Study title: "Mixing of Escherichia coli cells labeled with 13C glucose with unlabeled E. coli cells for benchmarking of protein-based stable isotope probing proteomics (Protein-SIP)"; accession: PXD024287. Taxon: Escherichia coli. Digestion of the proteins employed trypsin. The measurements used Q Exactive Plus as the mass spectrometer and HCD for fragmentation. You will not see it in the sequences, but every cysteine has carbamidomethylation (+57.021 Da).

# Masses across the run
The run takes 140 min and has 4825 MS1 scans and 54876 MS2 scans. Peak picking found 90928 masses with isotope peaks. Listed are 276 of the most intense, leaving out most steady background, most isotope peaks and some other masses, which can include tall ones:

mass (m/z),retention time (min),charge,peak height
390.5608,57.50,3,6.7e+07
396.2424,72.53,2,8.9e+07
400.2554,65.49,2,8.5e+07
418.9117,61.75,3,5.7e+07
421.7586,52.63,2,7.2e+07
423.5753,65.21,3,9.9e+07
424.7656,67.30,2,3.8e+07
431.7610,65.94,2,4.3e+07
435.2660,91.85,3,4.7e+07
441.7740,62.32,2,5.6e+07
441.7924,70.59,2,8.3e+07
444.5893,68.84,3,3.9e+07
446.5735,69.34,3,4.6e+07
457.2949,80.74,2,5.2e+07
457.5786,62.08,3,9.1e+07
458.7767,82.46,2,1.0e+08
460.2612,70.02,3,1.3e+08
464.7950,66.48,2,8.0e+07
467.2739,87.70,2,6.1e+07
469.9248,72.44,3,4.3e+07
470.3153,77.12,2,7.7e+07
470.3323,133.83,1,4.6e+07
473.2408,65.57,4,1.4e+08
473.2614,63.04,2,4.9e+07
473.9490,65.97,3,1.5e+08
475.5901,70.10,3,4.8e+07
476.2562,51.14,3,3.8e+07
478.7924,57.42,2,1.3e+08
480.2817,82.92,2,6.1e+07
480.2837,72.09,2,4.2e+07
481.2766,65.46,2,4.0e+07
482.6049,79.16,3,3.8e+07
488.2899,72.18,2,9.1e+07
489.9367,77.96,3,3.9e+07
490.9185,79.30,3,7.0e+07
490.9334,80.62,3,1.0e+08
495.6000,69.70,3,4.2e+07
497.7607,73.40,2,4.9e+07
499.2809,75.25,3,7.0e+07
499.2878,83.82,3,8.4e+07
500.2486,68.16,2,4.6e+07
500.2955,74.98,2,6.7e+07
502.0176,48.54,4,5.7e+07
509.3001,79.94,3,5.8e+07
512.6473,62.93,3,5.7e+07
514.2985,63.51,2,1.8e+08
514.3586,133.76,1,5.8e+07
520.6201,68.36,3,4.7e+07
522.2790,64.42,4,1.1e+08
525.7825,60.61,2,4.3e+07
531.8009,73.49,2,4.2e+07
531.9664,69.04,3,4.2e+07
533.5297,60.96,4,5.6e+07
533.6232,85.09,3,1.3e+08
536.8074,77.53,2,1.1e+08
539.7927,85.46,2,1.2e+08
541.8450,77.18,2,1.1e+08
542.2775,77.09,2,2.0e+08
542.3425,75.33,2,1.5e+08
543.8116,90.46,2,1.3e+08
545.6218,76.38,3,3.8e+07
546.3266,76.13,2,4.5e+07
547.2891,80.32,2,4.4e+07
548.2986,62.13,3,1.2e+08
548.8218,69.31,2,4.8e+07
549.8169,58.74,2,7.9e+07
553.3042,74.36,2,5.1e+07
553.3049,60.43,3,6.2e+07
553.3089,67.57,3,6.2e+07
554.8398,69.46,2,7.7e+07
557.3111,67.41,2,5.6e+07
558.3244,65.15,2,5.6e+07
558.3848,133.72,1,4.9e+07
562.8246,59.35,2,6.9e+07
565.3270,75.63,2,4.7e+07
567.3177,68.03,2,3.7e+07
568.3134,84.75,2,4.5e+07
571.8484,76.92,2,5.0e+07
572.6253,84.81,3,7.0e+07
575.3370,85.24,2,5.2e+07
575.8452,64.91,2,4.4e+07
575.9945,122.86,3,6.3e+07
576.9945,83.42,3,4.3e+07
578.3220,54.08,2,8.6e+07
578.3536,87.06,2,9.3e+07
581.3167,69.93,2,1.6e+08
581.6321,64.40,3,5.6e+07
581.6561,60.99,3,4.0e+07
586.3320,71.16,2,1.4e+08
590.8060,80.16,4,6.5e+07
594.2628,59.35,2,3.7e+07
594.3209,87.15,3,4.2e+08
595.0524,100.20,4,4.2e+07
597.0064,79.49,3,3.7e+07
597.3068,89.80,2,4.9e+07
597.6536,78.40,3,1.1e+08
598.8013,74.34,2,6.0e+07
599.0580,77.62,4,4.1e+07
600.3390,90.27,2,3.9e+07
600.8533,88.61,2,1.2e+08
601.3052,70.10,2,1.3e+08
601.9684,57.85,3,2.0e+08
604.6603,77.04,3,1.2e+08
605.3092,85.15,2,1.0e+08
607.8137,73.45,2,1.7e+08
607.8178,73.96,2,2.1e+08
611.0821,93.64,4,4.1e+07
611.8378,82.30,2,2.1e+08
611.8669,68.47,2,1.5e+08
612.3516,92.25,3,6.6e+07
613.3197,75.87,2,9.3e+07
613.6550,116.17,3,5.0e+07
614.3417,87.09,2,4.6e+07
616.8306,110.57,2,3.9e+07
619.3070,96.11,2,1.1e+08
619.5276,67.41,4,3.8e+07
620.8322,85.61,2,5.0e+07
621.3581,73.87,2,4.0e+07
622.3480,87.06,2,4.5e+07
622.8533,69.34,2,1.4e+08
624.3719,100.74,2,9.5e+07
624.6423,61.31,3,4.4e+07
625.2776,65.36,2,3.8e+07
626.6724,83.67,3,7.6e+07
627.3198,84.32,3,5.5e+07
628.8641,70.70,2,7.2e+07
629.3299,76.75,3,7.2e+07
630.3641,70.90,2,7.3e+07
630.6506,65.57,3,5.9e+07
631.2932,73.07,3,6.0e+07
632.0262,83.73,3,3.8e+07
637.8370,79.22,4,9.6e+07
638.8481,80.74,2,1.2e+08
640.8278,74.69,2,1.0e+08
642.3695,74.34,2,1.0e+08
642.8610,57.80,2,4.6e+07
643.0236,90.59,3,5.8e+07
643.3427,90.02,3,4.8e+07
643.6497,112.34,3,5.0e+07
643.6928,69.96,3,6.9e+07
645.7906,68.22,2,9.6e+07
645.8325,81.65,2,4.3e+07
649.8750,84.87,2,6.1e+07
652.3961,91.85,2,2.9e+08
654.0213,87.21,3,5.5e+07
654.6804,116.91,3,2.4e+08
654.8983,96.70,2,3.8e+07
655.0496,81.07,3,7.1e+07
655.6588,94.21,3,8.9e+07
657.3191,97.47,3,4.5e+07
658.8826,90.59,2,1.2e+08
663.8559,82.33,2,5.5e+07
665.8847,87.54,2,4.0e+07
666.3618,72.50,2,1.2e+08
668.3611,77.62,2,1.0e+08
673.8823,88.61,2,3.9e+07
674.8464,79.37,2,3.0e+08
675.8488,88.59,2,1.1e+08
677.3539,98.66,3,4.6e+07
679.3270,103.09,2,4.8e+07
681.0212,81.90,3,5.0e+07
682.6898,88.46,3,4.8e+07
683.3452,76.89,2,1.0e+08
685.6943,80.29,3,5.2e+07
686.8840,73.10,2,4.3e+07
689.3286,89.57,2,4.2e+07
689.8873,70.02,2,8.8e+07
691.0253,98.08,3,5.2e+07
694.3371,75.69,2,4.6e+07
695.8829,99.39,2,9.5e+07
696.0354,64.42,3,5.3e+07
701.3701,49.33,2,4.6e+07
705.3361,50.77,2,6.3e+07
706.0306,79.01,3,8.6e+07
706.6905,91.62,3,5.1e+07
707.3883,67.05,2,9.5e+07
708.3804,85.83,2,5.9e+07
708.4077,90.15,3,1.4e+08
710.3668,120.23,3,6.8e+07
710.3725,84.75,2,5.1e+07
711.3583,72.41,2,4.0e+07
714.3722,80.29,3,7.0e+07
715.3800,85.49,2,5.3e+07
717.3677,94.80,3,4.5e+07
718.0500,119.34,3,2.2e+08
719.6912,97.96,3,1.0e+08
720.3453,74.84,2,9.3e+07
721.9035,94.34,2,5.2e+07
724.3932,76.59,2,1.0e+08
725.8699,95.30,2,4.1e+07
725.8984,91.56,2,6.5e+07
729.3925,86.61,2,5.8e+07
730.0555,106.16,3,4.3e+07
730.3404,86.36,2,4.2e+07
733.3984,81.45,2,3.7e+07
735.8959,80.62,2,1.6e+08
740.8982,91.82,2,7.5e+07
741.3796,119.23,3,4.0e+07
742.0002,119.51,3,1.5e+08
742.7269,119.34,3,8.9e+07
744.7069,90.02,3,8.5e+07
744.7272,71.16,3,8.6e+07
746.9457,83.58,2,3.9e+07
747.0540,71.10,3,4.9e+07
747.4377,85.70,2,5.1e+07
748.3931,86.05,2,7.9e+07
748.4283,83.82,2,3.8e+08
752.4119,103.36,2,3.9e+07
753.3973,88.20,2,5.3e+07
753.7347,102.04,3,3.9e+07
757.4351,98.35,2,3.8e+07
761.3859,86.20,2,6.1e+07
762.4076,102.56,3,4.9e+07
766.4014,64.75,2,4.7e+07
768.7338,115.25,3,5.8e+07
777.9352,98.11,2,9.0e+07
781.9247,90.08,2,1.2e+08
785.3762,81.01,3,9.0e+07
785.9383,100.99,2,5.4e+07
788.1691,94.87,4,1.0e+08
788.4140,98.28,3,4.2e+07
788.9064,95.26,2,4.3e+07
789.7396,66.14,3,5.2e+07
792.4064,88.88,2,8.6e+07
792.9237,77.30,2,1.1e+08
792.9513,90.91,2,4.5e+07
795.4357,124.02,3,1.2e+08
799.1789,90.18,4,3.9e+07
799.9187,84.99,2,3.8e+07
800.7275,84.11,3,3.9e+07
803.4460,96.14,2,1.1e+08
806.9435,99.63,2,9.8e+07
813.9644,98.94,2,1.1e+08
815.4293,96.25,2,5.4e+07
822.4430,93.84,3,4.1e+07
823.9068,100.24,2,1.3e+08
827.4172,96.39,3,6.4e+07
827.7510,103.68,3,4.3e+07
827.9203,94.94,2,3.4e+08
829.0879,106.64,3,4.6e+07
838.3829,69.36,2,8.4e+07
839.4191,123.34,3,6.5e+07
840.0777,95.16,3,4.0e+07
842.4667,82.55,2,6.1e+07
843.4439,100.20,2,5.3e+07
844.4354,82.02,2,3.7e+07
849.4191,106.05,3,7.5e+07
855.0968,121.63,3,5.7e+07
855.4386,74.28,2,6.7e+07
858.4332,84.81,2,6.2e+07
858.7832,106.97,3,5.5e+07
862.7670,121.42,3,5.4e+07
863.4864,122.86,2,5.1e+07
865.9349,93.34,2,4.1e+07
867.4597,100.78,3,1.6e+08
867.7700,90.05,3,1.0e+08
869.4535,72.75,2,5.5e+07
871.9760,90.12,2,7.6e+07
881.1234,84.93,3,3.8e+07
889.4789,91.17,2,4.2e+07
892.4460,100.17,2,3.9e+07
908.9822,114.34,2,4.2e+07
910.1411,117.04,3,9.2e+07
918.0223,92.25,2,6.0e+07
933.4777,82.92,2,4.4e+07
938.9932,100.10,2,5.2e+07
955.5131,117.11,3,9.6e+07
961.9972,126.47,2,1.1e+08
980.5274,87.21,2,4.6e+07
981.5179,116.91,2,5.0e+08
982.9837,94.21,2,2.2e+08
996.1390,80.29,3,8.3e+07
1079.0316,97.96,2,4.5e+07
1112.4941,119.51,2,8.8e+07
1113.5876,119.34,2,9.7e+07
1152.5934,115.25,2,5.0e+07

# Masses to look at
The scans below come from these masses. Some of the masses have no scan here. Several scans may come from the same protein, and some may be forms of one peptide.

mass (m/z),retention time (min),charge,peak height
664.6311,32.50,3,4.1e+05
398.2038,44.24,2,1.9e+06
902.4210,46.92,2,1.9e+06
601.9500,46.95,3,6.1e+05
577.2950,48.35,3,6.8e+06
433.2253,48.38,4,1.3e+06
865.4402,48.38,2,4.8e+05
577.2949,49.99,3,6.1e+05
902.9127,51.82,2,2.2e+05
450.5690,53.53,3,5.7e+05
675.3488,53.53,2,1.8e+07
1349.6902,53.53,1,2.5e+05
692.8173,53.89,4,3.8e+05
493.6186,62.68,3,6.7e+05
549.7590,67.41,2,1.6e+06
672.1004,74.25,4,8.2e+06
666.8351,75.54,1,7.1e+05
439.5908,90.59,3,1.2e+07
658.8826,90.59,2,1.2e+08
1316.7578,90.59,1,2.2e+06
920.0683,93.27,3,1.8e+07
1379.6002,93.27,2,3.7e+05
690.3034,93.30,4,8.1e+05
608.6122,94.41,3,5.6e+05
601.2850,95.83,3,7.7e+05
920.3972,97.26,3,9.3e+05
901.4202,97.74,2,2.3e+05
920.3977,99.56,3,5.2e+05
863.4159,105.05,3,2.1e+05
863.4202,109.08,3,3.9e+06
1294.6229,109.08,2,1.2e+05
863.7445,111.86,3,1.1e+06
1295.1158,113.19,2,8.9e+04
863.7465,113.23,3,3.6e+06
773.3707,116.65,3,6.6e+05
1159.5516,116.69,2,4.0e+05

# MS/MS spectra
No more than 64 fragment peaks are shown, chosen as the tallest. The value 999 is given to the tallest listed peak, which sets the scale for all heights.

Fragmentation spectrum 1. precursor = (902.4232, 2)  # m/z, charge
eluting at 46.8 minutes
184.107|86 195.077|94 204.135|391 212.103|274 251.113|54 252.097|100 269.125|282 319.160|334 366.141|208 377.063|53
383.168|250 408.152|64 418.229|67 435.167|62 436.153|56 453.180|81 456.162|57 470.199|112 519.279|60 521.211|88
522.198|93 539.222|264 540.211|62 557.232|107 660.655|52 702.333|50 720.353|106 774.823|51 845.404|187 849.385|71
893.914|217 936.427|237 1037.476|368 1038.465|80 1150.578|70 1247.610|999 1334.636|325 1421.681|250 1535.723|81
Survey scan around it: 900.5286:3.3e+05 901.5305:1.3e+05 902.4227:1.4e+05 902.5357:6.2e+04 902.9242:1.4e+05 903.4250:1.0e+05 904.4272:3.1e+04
Leading candidate: NPGNSSPITSESNTVDGK (prob. 99%)
Protein: Colicin I receptor (cirA, P17315)
Peak annotations:
mz,ion
184.11,a2
195.08,b2-NH3
204.14,y2
212.10,b2
251.11,b3-H2O
252.10,b3-NH3
269.13,b3
319.16,y3
366.14,b4-NH3
383.17,b4
418.23,y4
453.18,b5-NH3
470.20,b5
519.28,y5
539.22,b6-H2O
540.21,b6-NH3
557.23,b6
702.33,y7-H2O
720.35,y7
845.40,y17++
849.39,y8
893.91,prec-NH3++
936.43,y9
1037.48,y10
1247.61,y12
1334.64,y13
1421.68,y14
1535.72,y15

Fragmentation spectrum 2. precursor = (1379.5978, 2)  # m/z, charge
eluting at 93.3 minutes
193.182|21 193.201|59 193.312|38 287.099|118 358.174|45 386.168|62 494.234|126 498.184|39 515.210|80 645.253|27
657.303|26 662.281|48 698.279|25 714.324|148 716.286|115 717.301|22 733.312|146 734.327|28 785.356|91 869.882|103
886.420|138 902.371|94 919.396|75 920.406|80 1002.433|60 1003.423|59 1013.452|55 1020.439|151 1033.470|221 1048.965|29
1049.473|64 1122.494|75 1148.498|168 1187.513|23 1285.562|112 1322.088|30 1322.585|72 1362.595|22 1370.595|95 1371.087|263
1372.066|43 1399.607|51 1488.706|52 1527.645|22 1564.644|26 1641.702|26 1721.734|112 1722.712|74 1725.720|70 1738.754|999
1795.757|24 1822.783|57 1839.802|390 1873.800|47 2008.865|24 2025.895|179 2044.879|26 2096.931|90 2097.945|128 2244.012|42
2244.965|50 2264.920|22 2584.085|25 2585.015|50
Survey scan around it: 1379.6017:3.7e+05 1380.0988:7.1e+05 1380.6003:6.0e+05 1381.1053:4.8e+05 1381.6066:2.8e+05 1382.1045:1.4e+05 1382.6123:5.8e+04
Leading candidate: DGNVEFAWTPNQNHDFTAGYGFDR (prob. 99%)
Protein: Colicin I receptor (cirA, P17315)
Peak annotations:
mz,ion
287.10,b3
358.17,a4
386.17,b4
494.23,y4
498.18,b5-NH3
515.21,b5
645.25,b6-NH3
657.30,y5
662.28,b6
714.32,y6
716.29,b7-NH3
733.31,b7
785.36,y7
869.88,y15++
886.42,y8
902.37,b8-NH3
919.40,b8
920.41,y16++
1002.43,b9-H2O
1003.42,b9-NH3
1013.45,y17++
1020.44,b9
1033.47,y9
1048.97,y18++
1049.47,y18++ iso1
1122.49,y19++
1148.50,y10
1285.56,y11
1322.09,y23++
1322.59,y23++ iso1
1370.60,prec-H2O++
1371.09,prec-NH3++
1399.61,y12
1527.65,y13
1641.70,y14
1721.73,y15-NH3
1725.72,b15
1738.75,y15
1822.78,y16-NH3
1839.80,y16
2008.87,y17-NH3
2025.90,y17
2044.88,b18
2096.93,y18
2097.95,y18 iso1
2244.01,y19
2584.09,b23

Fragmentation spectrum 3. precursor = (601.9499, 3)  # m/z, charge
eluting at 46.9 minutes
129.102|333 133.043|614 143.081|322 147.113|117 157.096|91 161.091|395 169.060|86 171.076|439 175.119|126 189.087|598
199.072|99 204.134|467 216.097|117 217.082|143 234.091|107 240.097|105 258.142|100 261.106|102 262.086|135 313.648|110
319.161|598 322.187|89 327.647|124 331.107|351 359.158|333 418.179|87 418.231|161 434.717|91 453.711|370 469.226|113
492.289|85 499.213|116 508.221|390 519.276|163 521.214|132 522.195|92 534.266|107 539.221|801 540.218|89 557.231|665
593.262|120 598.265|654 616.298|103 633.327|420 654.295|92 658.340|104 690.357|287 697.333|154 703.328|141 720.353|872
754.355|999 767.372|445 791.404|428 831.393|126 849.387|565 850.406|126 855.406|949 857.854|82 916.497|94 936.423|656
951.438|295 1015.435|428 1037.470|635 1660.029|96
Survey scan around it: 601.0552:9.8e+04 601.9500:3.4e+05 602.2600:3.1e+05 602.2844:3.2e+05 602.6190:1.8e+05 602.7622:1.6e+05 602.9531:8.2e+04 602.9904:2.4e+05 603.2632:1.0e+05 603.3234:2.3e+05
The same neutral mass as scan 1, at another charge and at about the same time. Recurring here: scan 1's y2, y3, y4, y5, y7, y8, y9 and y10.
Leading candidate: NPGNSSPITSESNTVDGK (prob. 98%)
Protein: Colicin I receptor (cirA, P17315)
Peak annotations:
mz,ion
129.10,y1-H2O
147.11,y1
204.13,y2
319.16,y3
418.23,y4
519.28,y5
539.22,b6-H2O
557.23,b6
616.30,y6-NH3
633.33,y6
654.30,b7
703.33,y7-NH3
720.35,y7
767.37,b8
831.39,y8-H2O
849.39,y8
850.41,b9-H2O
936.42,y9
1037.47,y10
Likely co-fragmented peptide: STCTGVEM[+15.9949]FR, charge 2, m/z 602.26; its peaks: y1 175.12, b2 189.09, y2 322.19, y3 469.23, y4 598.27, y5 697.33, y6 754.36, y7 855.41, y8 1015.44

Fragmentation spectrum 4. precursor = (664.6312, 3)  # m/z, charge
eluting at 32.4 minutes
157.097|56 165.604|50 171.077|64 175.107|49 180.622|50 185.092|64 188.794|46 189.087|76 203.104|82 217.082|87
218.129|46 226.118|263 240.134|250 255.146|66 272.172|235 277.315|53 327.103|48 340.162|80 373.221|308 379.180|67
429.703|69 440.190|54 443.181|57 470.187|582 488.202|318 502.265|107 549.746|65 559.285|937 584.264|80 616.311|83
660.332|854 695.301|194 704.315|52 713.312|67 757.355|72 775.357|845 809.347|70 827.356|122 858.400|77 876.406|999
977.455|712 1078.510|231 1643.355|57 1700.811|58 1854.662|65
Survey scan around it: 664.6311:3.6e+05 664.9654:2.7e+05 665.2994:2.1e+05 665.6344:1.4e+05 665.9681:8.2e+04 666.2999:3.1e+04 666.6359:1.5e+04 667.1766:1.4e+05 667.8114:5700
Leading candidate: EKDDPQNSTTTDTGETPR (prob. 99%)
Protein: Colicin I receptor (cirA, P17315)
Peak annotations:
mz,ion
171.08,internal ST-H2O
175.11,internal TT-CO
185.09,internal TT-H2O
189.09,internal ST
203.10,internal TT
217.08,internal TD
226.12,internal PQ
240.13,b2-H2O
255.15,y2-NH3
272.17,y2
340.16,internal PQN
373.22,y3
379.18,y7-H2O++
429.70,y8-H2O++
470.19,b4-H2O
488.20,b4
502.27,y4
549.75,b10-H2O++
559.29,y5
660.33,y6
695.30,b6-H2O
704.32,y13++
713.31,b6
757.36,y7-H2O
775.36,y7
809.35,b7-H2O
827.36,b7
858.40,y8-H2O
876.41,y8
977.46,y9
1078.51,y10

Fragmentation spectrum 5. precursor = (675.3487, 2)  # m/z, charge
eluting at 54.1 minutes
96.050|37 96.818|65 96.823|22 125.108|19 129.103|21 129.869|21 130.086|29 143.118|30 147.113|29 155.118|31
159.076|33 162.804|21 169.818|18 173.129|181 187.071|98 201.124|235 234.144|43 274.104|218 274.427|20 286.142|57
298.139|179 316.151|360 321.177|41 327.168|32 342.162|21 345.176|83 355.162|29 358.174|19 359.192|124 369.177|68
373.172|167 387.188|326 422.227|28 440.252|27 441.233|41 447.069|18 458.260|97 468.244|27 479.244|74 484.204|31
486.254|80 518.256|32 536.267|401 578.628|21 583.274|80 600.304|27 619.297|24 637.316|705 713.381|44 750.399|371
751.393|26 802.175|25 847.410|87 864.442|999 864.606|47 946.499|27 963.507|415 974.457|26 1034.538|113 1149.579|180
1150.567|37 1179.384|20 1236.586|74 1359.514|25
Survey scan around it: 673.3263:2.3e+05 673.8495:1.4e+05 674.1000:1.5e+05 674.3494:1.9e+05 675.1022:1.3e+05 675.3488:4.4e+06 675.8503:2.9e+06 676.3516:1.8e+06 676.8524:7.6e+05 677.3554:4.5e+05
Leading candidate: LSDAVNLTGGTSSK (prob. 99%)
Protein: Colicin I receptor (cirA, P17315)
Peak annotations:
mz,ion
129.10,y1-H2O
130.09,y1-NH3
147.11,y1
159.08,internal TG
173.13,a2
187.07,internal DA
201.12,b2
234.14,y2
274.10,internal SDA
298.14,b3-H2O
316.15,b3
321.18,y3
359.19,a4
369.18,b4-H2O
373.17,internal SDAV
387.19,b4
422.23,y4
458.26,a5
468.24,b5-H2O
479.24,y5
486.25,b5
518.26,y6-H2O
536.27,y6
583.27,b6-NH3
600.30,b6
619.30,y7-H2O
637.32,y7
713.38,b7
750.40,y8
847.41,y9-NH3
864.44,y9
946.50,y10-NH3
963.51,y10
1034.54,y11
1149.58,y12

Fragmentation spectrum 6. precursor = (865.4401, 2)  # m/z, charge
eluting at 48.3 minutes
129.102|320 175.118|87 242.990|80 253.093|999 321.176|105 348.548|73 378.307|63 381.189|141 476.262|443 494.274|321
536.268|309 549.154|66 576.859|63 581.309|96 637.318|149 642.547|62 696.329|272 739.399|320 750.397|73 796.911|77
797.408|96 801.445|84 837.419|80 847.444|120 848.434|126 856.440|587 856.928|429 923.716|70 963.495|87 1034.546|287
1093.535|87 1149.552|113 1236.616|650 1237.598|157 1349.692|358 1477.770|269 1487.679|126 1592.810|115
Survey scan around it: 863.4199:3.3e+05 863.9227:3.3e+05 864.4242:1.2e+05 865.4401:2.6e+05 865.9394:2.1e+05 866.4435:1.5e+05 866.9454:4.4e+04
Compared with scan 5, this peptide measures about 380.18 Da heavier. Recurring here: scan 5's y3, y6, y7, y8, y10 and y11. Shifted by that mass: scan 5's b2 to 581.31 (b5 here), b3 to 696.33 (b6 here).
Leading candidate: HDKLSDAVNLTGGTSSK (prob. 99%)
Protein: Colicin I receptor (cirA, P17315)
Peak annotations:
mz,ion
129.10,y1-H2O
253.09,b2
321.18,y3
381.19,b3
476.26,b4-H2O
494.27,b4
536.27,y6
581.31,b5
637.32,y7
696.33,b6
739.40,y15++
750.40,y8
796.91,y16++
797.41,y16++ iso1
848.43,b8-H2O
856.44,prec-H2O++
856.93,prec-NH3++
963.50,y10
1034.55,y11
1236.62,y13
1349.69,y14
1477.77,y15
1592.81,y16

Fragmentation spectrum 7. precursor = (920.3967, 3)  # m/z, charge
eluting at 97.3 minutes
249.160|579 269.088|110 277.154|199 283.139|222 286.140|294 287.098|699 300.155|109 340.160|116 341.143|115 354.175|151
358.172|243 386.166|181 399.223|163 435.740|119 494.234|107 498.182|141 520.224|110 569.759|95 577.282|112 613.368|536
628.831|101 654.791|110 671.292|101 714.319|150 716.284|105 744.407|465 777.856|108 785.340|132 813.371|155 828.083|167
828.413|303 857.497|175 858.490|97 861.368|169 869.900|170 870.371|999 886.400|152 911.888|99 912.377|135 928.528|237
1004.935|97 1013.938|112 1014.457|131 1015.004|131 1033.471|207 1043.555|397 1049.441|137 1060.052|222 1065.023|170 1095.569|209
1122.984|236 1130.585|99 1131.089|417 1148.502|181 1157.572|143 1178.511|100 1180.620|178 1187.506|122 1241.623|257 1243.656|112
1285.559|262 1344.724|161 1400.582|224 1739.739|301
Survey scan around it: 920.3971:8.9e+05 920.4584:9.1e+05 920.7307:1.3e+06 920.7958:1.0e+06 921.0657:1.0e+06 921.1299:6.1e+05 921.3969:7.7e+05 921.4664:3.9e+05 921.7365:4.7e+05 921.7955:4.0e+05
Compared with scan 2, this peptide measures about 0.99 Da heavier. The peaks in common include scan 2's b3, b4, y4, y6, y8, y9, y10 and y11. Moved by the same mass, divided by the ion's charge: that scan's y12 to 1400.58, y15 to 1739.74, y15++ to 870.37, y17++ to 1013.94, y18++ to 1049.44.
Leading candidate: DGNVEFAWTPNQN[+0.9840]HDFTAGYGFDR (prob. 90%); DGNVEFAWTPN[+0.9840]QNHDFTAGYGFDR (prob. 10%)
Protein: Colicin I receptor (cirA, P17315)
Peak annotations (best match):
mz,ion
269.09,b3-H2O
287.10,b3
340.16,internal PNQ
358.17,a4
386.17,b4
494.23,y4
498.18,b5-NH3
714.32,y6
716.28,b7-NH3
861.37,y15-H2O++
870.37,y15++
886.40,y8
911.89,y16-H2O++
912.38,y16-NH3++
1004.94,y17-H2O++
1013.94,y17++
1033.47,y9
1049.44,y18++
1122.98,y19++
1148.50,y10
1178.51,y20-H2O++
1187.51,y20++
1285.56,y11
1400.58,y12
1739.74,y15

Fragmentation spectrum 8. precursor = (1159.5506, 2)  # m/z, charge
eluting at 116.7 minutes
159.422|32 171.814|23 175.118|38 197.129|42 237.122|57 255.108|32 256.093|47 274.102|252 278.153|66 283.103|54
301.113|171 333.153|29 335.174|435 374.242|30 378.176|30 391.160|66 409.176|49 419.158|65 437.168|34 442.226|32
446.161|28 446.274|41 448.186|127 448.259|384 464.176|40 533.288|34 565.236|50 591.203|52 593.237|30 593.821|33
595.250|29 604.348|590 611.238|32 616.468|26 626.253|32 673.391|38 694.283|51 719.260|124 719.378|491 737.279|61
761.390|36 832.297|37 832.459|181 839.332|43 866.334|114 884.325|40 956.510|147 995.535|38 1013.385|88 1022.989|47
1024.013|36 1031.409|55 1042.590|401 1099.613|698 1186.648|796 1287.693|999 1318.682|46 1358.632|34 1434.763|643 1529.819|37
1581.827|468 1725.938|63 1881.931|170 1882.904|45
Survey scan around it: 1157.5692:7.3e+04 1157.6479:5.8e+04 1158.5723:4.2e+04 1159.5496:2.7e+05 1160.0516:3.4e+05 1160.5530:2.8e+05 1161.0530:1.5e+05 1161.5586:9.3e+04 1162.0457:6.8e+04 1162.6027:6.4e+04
Leading candidate: GDTYN[+0.9840]GQFFTSGPLIDGVLGMK (prob. 98%)
Protein: Colicin I receptor (cirA, P17315)
Peak annotations:
mz,ion
256.09,b3-H2O
274.10,b3
278.15,y2
301.11,internal N[+0.9840]GQ
333.15,internal GQF
335.17,y3
419.16,b4-H2O
437.17,b4
448.26,y4
464.18,internal YN[+0.9840]GQ
591.20,b6-H2O
593.82,y12++
604.35,y6
719.26,b7-H2O
719.38,y7
737.28,b7
832.46,y8
866.33,b8-H2O
884.33,b8
1013.39,b9-H2O
1022.99,y19++
1031.41,b9
1042.59,y10
1099.61,y11
1186.65,y12
1287.69,y13
1434.76,y14
1581.83,y15
1881.93,y18

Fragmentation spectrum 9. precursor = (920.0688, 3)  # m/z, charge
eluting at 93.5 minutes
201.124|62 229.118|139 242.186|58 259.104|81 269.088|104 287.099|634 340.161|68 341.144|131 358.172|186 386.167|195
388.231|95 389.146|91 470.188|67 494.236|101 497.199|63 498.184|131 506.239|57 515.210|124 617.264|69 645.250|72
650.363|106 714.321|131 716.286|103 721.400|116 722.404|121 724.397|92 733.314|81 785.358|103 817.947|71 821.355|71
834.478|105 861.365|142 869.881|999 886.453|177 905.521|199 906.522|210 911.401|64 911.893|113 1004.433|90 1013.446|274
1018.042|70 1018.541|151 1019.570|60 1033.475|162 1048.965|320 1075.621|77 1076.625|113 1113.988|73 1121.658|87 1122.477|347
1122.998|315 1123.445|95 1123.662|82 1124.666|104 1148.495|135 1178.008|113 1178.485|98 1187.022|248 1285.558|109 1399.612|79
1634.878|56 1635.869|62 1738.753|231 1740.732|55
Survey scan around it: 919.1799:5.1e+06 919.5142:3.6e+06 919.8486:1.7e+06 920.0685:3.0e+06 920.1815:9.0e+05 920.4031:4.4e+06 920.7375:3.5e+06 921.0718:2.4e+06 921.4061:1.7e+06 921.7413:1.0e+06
The same neutral mass as scan 2, in a different charge state and at about the same time. The peaks in common include that scan's y9, y10, y11, y12, y15, y15++, y17++ and y18++.
Leading candidate: DGNVEFAWTPNQNHDFTAGYGFDR (prob. 99%)
Protein: Colicin I receptor (cirA, P17315)
Peak annotations:
mz,ion
201.12,internal VE-CO
229.12,internal VE
259.10,a3
269.09,b3-H2O
287.10,b3
340.16,internal PNQ
358.17,a4
386.17,b4
494.24,y4
497.20,b5-H2O
498.18,b5-NH3
506.24,internal FAWT
515.21,b5
645.25,b6-NH3
714.32,y6
716.29,b7-NH3
733.31,b7
785.36,y7
821.36,y14++
861.37,y15-NH3++
869.88,y15++
911.40,y16-H2O++
911.89,y16-NH3++
1004.43,y17-H2O++
1013.45,y17++
1033.48,y9
1048.97,y18++
1113.99,y19-NH3++
1148.50,y10
1178.01,y20-H2O++
1187.02,y20++
1285.56,y11
1399.61,y12
1738.75,y15
Likely co-fragmented peptide: GVLKPGVELVEPTSGNTGIALAYVAAAR, charge 3, m/z 918.51; its peaks: y4 388.23, y6 650.36, y7 721.40, y8 834.48, y9 905.52, y11 1075.62, b11 1121.66

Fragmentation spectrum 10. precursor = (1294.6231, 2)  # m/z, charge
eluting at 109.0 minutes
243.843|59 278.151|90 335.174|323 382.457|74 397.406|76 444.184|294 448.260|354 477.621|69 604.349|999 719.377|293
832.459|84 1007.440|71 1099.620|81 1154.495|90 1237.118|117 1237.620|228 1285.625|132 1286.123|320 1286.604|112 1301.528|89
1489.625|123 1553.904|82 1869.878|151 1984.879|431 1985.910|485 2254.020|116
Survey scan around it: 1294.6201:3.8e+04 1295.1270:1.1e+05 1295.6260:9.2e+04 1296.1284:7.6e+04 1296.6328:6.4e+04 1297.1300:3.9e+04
Compared with scan 8, the neutral mass is about 270.14 Da heavier. The peaks in common include that scan's y2, y3, y4, y6, y7, y8 and y11. Moved by the same mass: that scan's b8 to 1154.50 (b10 here).
Leading candidate: DRGDTYNGQFFTSGPLIDGVLGMK (prob. 90%)
Protein: Colicin I receptor (cirA, P17315)
Peak annotations:
mz,ion
278.15,y2
335.17,y3
444.18,b4
448.26,y4
604.35,y6
719.38,y7
832.46,y8
1099.62,y11
1154.50,b10
1237.12,y23++
1237.62,y23++ iso1
1285.63,prec-H2O++
1286.12,prec-NH3++
1489.63,b13
1869.88,b17

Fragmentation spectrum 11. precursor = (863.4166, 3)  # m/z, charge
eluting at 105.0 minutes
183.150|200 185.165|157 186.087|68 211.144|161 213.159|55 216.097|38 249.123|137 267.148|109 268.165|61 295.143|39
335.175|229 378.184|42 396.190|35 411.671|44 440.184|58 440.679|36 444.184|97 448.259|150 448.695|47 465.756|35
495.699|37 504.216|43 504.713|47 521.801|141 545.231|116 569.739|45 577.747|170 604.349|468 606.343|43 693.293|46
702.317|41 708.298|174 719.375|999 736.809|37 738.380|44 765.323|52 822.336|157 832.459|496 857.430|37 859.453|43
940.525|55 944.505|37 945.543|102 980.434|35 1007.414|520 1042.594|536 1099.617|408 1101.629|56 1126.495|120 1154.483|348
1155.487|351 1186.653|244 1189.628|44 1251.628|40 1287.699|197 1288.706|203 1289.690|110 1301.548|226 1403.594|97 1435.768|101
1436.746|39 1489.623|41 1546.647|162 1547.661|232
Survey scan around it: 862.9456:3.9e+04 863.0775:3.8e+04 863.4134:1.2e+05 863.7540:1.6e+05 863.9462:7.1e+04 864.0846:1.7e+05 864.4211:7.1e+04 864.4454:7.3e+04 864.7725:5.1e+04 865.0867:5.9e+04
Same neutral mass as scan 10, at another charge, but 4 min earlier. The peaks in common include scan 10's b10, b13, y3, y4, y6, y7, y8 and y11.
Leading candidate: DRGDTYNGQFFTSGPLIDGVLGMK (prob. 99%)
Protein: Colicin I receptor (cirA, P17315)
Peak annotations:
mz,ion
183.15,internal PL-CO
185.17,internal VL-CO
186.09,internal GQ
211.14,internal PL
213.16,internal VL
249.12,internal FT
267.15,internal FF-CO
268.17,internal GPL
295.14,internal FF
335.18,y3
378.18,internal FFT-H2O
396.19,internal FFT
411.67,b7++
440.18,b8++
444.18,b4
448.26,y4
495.70,b9-NH3++
504.22,b9++
504.71,b9++ iso1
521.80,y10++
545.23,b5
577.75,b10++
604.35,y6
693.29,b12-NH3++
708.30,b6
719.38,y7
736.81,b13-NH3++
765.32,b14-NH3++
822.34,b7
832.46,y8
945.54,y9
1007.41,b9
1042.59,y10
1099.62,y11
1126.50,a10
1154.48,b10
1155.49,b10 iso1
1186.65,y12
1287.70,y13
1288.71,y13 iso1
1301.55,b11
1489.62,b13
1546.65,b14
1547.66,b14 iso1

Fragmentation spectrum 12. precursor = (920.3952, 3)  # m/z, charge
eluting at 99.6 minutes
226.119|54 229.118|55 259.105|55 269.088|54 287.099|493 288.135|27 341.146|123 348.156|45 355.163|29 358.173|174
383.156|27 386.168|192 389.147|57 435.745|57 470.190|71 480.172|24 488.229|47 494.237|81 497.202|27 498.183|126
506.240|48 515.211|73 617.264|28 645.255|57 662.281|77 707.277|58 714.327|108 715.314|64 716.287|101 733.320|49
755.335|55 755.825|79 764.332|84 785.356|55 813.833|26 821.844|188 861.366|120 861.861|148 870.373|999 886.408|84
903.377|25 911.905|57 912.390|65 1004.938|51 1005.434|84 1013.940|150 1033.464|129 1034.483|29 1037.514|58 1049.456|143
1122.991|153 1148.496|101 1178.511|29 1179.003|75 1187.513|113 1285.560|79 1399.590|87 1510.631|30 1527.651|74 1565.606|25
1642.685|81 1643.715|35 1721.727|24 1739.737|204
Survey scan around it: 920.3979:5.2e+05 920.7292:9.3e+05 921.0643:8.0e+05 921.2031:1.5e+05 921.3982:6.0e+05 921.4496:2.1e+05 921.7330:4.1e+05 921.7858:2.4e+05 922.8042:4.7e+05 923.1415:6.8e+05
The same precursor as scan 7, but 2 min later. A modification may sit on another residue here, which would move the fragments between the two sites. Shared peaks include scan 7's y10, y11, y15, y15++, y17++, y18++, y19++ and y20++.
Leading candidate: DGNVEFAWTPN[+0.9840]QNHDFTAGYGFDR (prob. 98%)
Protein: Colicin I receptor (cirA, P17315)
Peak annotations:
mz,ion
229.12,internal VE
259.11,a3
269.09,b3-H2O
287.10,b3
288.14,internal WT
341.15,internal PN[+0.9840]Q
348.16,internal EFA
358.17,a4
386.17,b4
494.24,y4
497.20,b5-H2O
498.18,b5-NH3
506.24,internal FAWT
515.21,b5
645.26,b6-NH3
662.28,b6
707.28,internal PN[+0.9840]QNHD
714.33,y6
715.31,b7-H2O
716.29,b7-NH3
733.32,b7
755.34,y13-H2O++
755.83,y13-NH3++
764.33,y13++
785.36,y7
821.84,y14++
861.37,y15-H2O++
861.86,y15-NH3++
870.37,y15++
886.41,y8
911.91,y16-H2O++
912.39,y16-NH3++
1004.94,y17-H2O++
1005.43,y17-NH3++
1013.94,y17++
1033.46,y9
1049.46,y18++
1122.99,y19++
1148.50,y10
1178.51,y20-H2O++
1179.00,y20-NH3++
1187.51,y20++
1285.56,y11
1399.59,y12
1510.63,y13-NH3
1527.65,y13
1642.69,y14
1721.73,y15-H2O
1739.74,y15

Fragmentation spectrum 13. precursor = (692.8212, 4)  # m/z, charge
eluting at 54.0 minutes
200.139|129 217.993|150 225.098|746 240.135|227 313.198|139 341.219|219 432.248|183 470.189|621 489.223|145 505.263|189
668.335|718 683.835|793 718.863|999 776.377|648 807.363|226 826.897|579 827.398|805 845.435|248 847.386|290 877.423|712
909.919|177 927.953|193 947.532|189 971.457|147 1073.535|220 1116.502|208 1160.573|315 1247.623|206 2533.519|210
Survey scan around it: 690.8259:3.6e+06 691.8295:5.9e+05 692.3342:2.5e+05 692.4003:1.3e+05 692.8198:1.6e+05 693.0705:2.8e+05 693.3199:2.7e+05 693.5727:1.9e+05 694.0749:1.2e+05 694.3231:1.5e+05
Leading candidate: EKDDPQNSTTTDTGETPRIEGFSSR (prob. 90%)
Protein: Colicin I receptor (cirA, P17315)
Peak annotations:
mz,ion
240.14,b2-H2O
470.19,b4-H2O
668.34,y12++
718.86,y13++
776.38,y14++
807.36,b22+++
826.90,y15++
827.40,y15++ iso1
877.42,y16++
927.95,y17++
971.46,y18++
1116.50,b10

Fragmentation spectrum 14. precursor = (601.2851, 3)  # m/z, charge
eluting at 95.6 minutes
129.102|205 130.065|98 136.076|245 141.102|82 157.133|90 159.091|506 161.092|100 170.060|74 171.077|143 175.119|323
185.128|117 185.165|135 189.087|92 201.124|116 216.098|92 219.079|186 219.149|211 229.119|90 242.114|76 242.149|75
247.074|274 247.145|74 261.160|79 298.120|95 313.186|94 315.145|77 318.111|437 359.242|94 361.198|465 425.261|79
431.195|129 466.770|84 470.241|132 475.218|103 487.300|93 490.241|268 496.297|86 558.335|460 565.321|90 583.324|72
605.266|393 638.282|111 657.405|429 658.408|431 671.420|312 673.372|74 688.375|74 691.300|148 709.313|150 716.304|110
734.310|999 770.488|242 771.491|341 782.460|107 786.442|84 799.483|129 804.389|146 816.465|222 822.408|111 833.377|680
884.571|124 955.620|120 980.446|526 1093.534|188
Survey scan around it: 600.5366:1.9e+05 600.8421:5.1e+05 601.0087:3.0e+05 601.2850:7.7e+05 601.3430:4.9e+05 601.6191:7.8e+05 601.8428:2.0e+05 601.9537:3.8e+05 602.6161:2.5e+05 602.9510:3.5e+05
Leading candidate: TSASQYALFVEDEWR (prob. 99%)
Protein: Colicin I receptor (cirA, P17315)
Peak annotations:
mz,ion
136.08,Y immonium
157.13,internal AL-CO
159.09,W immonium
161.09,a2
171.08,b2-H2O
175.12,y1
185.13,internal AL
189.09,b2
201.12,internal VE-CO
216.10,internal SQ
219.15,internal FV-CO
229.12,internal VE
242.11,b3-H2O
247.15,internal FV
261.16,internal LF
361.20,y2
475.22,b5
490.24,y3
605.27,y4
638.28,b6
691.30,b7-H2O
709.31,b7
716.30,y5-H2O
734.31,y5
804.39,b8-H2O
822.41,b8
833.38,y6
980.45,y7
1093.53,y8
Likely co-fragmented peptide: DMALIGQALIR, charge 2, m/z 600.84; its peaks: b2 247.07, b3 318.11, b4 431.20, y6 657.41, y7 770.49

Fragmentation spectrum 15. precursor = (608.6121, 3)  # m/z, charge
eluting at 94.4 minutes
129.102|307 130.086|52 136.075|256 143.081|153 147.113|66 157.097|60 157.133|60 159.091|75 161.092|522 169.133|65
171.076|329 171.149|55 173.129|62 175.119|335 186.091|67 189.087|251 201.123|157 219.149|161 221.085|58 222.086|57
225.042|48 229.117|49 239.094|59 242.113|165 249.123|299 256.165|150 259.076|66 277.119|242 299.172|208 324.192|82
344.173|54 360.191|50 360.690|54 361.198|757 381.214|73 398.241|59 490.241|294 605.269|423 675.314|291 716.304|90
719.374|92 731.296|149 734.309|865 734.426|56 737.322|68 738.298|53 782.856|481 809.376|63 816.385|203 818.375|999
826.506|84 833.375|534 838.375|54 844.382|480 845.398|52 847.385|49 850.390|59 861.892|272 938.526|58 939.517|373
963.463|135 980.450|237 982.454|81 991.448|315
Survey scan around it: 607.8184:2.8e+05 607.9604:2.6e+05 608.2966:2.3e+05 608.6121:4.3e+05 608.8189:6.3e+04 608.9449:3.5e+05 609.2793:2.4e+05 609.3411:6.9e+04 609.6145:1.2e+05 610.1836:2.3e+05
Leading candidate: none found

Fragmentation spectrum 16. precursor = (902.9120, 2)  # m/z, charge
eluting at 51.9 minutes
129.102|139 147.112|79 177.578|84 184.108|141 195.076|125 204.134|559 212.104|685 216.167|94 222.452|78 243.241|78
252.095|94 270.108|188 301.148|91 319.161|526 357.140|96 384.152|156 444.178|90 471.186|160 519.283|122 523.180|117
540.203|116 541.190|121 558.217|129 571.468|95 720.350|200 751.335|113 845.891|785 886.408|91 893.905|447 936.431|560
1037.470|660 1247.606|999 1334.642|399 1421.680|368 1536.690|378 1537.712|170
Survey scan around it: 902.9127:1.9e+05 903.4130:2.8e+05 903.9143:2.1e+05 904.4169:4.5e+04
Relative to scan 1, the neutral mass is about 0.98 Da heavier. Recurring here: scan 1's y3, y5, y7, y9, y10, y12, y13 and y14. Shifted by that mass, divided by the ion's charge: that scan's b4 to 384.15, b5 to 471.19, b6 to 558.22, y15 to 1536.69, y17++ to 845.89.
Leading candidate: NPGN[+0.9840]SSPITSESNTVDGK (prob. 65%)
Protein: Colicin I receptor (cirA, P17315), if the peptide is right
Peak annotations:
mz,ion
129.10,y1-H2O
147.11,y1
184.11,a2
195.08,b2-NH3
204.13,y2
212.10,b2
252.10,b3-NH3
270.11,internal PGN[+0.9840]
301.15,y3-H2O
319.16,y3
357.14,internal PGN[+0.9840]S
384.15,b4
471.19,b5
519.28,y5
540.20,b6-H2O
541.19,b6-NH3
558.22,b6
720.35,y7
751.34,b8-NH3
845.89,y17++
893.91,prec-H2O++
936.43,y9
1037.47,y10
1247.61,y12
1334.64,y13
1421.68,y14
1536.69,y15

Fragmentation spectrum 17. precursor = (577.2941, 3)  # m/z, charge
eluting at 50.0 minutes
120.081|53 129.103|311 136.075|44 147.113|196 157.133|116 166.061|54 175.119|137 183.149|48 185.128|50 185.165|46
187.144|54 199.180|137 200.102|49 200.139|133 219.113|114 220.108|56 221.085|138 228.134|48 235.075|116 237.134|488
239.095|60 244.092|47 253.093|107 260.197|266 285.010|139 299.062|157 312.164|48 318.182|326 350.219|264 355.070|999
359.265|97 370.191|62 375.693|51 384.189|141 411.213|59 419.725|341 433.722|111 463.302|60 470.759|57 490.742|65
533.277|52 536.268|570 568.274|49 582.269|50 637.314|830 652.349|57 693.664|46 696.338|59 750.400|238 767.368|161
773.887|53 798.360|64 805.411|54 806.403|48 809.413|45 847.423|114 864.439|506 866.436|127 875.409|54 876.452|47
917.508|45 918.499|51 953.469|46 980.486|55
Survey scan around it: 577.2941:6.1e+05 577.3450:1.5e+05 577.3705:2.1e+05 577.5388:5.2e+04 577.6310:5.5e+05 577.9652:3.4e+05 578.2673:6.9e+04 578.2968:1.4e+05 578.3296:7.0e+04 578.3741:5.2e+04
The same neutral mass as scan 6, at another charge, but 2 min later. Shared peaks include scan 6's b2, b6, y6, y7 and y8.
Leading candidate: HDKLSDAVNLTGGTSSK (prob. 99%)
Protein: Colicin I receptor (cirA, P17315)
Peak annotations:
mz,ion
129.10,y1-H2O
147.11,y1
253.09,b2
384.19,b7++
433.72,b8++
490.74,b9++
536.27,y6
637.31,y7
696.34,b6
750.40,y8
767.37,b7
847.42,y9-NH3
864.44,y9
866.44,b8
980.49,b9

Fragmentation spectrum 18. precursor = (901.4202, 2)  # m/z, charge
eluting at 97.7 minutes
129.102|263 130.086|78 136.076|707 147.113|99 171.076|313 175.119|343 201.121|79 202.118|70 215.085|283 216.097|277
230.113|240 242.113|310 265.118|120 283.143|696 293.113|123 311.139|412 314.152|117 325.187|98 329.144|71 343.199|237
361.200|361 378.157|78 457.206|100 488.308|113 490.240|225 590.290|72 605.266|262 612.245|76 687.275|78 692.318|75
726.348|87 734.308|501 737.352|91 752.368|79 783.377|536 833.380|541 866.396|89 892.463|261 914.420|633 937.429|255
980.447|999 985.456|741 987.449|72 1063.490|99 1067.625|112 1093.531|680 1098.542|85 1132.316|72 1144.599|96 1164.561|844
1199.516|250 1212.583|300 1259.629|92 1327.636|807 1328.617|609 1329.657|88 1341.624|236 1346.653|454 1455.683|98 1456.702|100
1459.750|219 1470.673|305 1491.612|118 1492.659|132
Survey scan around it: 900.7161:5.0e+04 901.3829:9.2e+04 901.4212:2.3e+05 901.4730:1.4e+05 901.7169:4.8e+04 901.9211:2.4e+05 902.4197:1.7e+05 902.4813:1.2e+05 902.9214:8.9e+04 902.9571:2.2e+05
The same neutral mass as scan 14, in a different charge state, but 2 min later. Shared peaks include scan 14's y1, y2, y3, y4, y5, y6, y7 and y8.
Leading candidate: TSASQYALFVEDEWR (prob. 99%)
Protein: Colicin I receptor (cirA, P17315)
Peak annotations:
mz,ion
136.08,Y immonium
171.08,b2-H2O
175.12,y1
216.10,internal SQ
242.11,b3-H2O
329.14,b4-H2O
361.20,y2
457.21,b5-H2O
490.24,y3
605.27,y4
734.31,y5
833.38,y6
980.45,y7
1093.53,y8
1164.56,y9
1327.64,y10
1455.68,y11

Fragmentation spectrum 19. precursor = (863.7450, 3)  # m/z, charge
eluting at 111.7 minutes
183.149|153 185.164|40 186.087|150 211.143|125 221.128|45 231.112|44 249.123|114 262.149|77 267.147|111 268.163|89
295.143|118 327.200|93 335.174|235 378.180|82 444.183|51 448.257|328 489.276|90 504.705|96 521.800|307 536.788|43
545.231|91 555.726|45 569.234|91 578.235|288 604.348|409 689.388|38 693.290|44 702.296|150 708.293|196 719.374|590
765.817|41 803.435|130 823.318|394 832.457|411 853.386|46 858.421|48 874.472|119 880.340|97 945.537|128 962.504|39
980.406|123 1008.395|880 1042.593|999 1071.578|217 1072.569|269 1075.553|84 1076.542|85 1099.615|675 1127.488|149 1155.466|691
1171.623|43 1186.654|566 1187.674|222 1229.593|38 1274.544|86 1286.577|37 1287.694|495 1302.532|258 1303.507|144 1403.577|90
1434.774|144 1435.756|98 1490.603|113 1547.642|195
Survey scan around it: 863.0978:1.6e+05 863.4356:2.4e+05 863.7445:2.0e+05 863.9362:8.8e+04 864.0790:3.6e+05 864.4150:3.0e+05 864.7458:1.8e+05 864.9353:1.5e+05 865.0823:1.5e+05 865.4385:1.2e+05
Relative to scan 10, the neutral mass is about 0.98 Da heavier. Shared peaks include that scan's b4, y3, y4, y6, y7, y8 and y11. Moved by the same mass: that scan's b10 to 1155.47, b13 to 1490.60.
Leading candidate: DRGDTYN[+0.9840]GQFFTSGPLIDGVLGMK (prob. 99%)
Protein: Colicin I receptor (cirA, P17315)
Peak annotations:
mz,ion
183.15,internal PL-CO
186.09,internal GQ
211.14,internal PL
221.13,internal FT-CO
231.11,internal FT-H2O
249.12,internal FT
267.15,internal FF-CO
268.16,internal GPL
295.14,internal FF
327.20,internal GVLG
335.17,y3
444.18,b4
448.26,y4
504.71,b9++
521.80,y10++
545.23,b5
569.23,b10-H2O++
578.24,b10++
604.35,y6
693.29,b12-H2O++
702.30,b12++
708.29,b6
719.37,y7
765.82,b14-NH3++
823.32,b7
832.46,y8
880.34,b8
945.54,y9
980.41,a9
1008.40,b9
1042.59,y10
1099.62,y11
1155.47,b10
1186.65,y12
1274.54,a11
1287.69,y13
1302.53,b11
1403.58,b12
1434.77,y14
1490.60,b13
1547.64,b14

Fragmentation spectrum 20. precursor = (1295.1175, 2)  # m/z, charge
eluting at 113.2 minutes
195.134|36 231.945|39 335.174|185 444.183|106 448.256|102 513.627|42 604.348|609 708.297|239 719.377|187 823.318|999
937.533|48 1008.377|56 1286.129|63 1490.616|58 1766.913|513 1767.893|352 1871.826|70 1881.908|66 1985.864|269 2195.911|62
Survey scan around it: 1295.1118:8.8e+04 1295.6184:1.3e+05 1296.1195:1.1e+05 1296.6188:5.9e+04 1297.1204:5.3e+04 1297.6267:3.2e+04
Same neutral mass as scan 19, at another charge. Recurring here: that scan's b4, b6, b7, b13, y3, y4, y6 and y7.
Leading candidate: DRGDTYN[+0.9840]GQFFTSGPLIDGVLGMK (prob. 90%)
Protein: Colicin I receptor (cirA, P17315)
Peak annotations:
mz,ion
335.17,y3
444.18,b4
448.26,y4
604.35,y6
708.30,b6
719.38,y7
823.32,b7
1286.13,prec-H2O++
1490.62,b13
1766.91,y17
1881.91,y18
1985.86,b18

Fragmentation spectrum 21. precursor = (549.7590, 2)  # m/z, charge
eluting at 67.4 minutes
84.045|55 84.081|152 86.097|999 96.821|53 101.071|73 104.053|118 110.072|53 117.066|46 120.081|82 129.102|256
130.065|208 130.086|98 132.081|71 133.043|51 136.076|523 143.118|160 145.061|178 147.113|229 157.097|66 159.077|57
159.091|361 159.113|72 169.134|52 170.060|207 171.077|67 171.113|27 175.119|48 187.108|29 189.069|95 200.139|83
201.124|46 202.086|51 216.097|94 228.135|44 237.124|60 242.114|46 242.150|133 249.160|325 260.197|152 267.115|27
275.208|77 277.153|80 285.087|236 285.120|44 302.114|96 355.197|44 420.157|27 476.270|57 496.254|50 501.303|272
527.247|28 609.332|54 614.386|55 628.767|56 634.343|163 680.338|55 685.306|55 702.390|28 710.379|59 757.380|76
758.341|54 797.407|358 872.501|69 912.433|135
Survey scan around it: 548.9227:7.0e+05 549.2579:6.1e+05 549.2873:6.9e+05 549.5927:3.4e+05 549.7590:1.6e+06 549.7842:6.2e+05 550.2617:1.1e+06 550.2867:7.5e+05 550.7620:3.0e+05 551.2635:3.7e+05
Leading candidate: WDYGTSELK (prob. 99%)
Protein: Colicin I receptor (cirA, P17315)
Peak annotations:
mz,ion
84.05,E-H2O immonium
84.08,K-NH3 immonium
86.10,L/I immonium
129.10,y1-H2O
130.09,y1-NH3
136.08,Y immonium
147.11,y1
159.08,internal GT
159.09,W immonium
260.20,y2
302.11,b2
476.27,y4
634.34,y6
797.41,y7
912.43,y8

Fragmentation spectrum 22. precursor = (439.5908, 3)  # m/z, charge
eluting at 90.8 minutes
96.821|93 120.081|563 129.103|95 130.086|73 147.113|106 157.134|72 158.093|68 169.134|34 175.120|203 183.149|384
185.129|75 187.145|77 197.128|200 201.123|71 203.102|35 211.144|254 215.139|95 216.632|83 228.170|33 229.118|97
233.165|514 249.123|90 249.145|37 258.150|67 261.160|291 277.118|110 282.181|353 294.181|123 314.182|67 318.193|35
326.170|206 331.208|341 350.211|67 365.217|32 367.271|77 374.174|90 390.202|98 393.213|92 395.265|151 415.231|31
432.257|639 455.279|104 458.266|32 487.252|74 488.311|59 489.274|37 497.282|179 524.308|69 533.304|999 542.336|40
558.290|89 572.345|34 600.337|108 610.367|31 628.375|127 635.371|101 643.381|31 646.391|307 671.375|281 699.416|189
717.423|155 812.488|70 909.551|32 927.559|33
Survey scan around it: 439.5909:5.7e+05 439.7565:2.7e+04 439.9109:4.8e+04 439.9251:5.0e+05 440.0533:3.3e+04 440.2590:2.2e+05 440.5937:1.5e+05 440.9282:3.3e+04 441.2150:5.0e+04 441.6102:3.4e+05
Leading candidate: IFEPLALTTGVR (prob. 99%)
Protein: Colicin I receptor (cirA, P17315)
Peak annotations:
mz,ion
120.08,F immonium
157.13,internal LA-CO
158.09,y1-NH3
175.12,y1
183.15,internal PL-CO
185.13,internal LA
187.15,internal LT-CO
197.13,internal LT-H2O
203.10,internal TT
211.14,internal PL
215.14,internal LT
216.63,y4++
233.17,a2
249.12,internal FE-CO
258.15,y5-H2O++
261.16,b2
277.12,internal FE
282.18,internal PLA
314.18,y3-NH3
331.21,y3
350.21,y7-H2O++
390.20,b3
395.27,internal PLAL
415.23,y4-NH3
432.26,y4
455.28,y9-H2O++
487.25,b4
533.30,y5
572.35,a5
600.34,b5
628.38,y6-H2O
643.38,a6
646.39,y6
671.38,b6
699.42,y7-H2O
717.42,y7
812.49,y8-H2O
909.55,y9-H2O
927.56,y9

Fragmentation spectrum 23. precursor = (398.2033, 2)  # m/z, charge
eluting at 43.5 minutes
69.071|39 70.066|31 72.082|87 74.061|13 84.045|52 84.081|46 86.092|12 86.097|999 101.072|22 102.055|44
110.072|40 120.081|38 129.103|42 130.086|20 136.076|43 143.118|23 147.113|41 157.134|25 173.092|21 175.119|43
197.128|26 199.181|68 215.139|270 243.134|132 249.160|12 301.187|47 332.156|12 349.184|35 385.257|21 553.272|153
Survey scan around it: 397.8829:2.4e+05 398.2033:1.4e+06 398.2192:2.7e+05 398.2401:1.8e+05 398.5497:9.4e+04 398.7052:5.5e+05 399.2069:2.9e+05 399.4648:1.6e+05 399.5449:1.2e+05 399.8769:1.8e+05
Leading candidate: IEGFSSR (prob. 90%)
Protein: Colicin I receptor (cirA, P17315)
Peak annotations:
mz,ion
84.05,E-H2O immonium
86.10,L/I immonium
102.06,E immonium
120.08,F immonium
175.12,y1
215.14,a2
243.13,b2
332.16,y3-NH3
349.18,y3
553.27,y5

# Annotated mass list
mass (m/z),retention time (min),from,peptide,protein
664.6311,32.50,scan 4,EKDDPQNSTTTDTGETPR,cirA
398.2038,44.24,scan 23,IEGFSSR,cirA
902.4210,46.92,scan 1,NPGNSSPITSESNTVDGK,cirA
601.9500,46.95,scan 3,NPGNSSPITSESNTVDGK,cirA
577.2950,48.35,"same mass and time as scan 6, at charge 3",HDKLSDAVNLTGGTSSK,cirA
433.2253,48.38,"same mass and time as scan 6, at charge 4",HDKLSDAVNLTGGTSSK,cirA
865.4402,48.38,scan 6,HDKLSDAVNLTGGTSSK,cirA
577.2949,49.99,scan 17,HDKLSDAVNLTGGTSSK,cirA
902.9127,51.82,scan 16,NPGN[+0.9840]SSPITSESNTVDGK (uncertain),"cirA, if the peptide is right"
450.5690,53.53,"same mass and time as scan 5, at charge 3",LSDAVNLTGGTSSK,cirA
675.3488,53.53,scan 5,LSDAVNLTGGTSSK,cirA
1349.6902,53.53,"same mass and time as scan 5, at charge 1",LSDAVNLTGGTSSK,cirA
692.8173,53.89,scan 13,EKDDPQNSTTTDTGETPRIEGFSSR,cirA
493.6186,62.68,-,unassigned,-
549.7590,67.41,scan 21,WDYGTSELK,cirA
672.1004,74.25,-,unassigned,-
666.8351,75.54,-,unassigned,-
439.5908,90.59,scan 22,IFEPLALTTGVR,cirA
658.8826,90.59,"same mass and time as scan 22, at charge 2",IFEPLALTTGVR,cirA
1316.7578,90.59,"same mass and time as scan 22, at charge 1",IFEPLALTTGVR,cirA
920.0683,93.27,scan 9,DGNVEFAWTPNQNHDFTAGYGFDR,cirA
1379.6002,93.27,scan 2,DGNVEFAWTPNQNHDFTAGYGFDR,cirA
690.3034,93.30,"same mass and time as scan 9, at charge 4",DGNVEFAWTPNQNHDFTAGYGFDR,cirA
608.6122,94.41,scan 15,unassigned,-
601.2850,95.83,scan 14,TSASQYALFVEDEWR,cirA
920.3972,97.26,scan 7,DGNVEFAWTPNQN[+0.9840]HDFTAGYGFDR (site uncertain),cirA
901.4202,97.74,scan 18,TSASQYALFVEDEWR,cirA
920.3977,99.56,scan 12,DGNVEFAWTPN[+0.9840]QNHDFTAGYGFDR,cirA
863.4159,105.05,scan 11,DRGDTYNGQFFTSGPLIDGVLGMK,cirA
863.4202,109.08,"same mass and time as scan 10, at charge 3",DRGDTYNGQFFTSGPLIDGVLGMK,cirA
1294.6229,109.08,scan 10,DRGDTYNGQFFTSGPLIDGVLGMK,cirA
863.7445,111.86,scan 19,DRGDTYN[+0.9840]GQFFTSGPLIDGVLGMK,cirA
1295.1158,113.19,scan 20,DRGDTYN[+0.9840]GQFFTSGPLIDGVLGMK,cirA
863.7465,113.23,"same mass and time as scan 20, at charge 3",DRGDTYN[+0.9840]GQFFTSGPLIDGVLGMK,cirA
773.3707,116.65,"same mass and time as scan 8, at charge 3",GDTYN[+0.9840]GQFFTSGPLIDGVLGMK,cirA
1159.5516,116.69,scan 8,GDTYN[+0.9840]GQFFTSGPLIDGVLGMK,cirA

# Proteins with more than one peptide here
- Scans 1, 2, 3, 4, 5, 6, 7, 8, 9, 10, 11, 12, 13, 14, 17, 18, 19, 20, 21, 22 and 23: 12 peptides of Colicin I receptor (cirA, P17315). These scans cover residues 179-202, 211-259, 285-293, 303-320 and 340-383 of its 663 residues. Scan 16 may belong here too.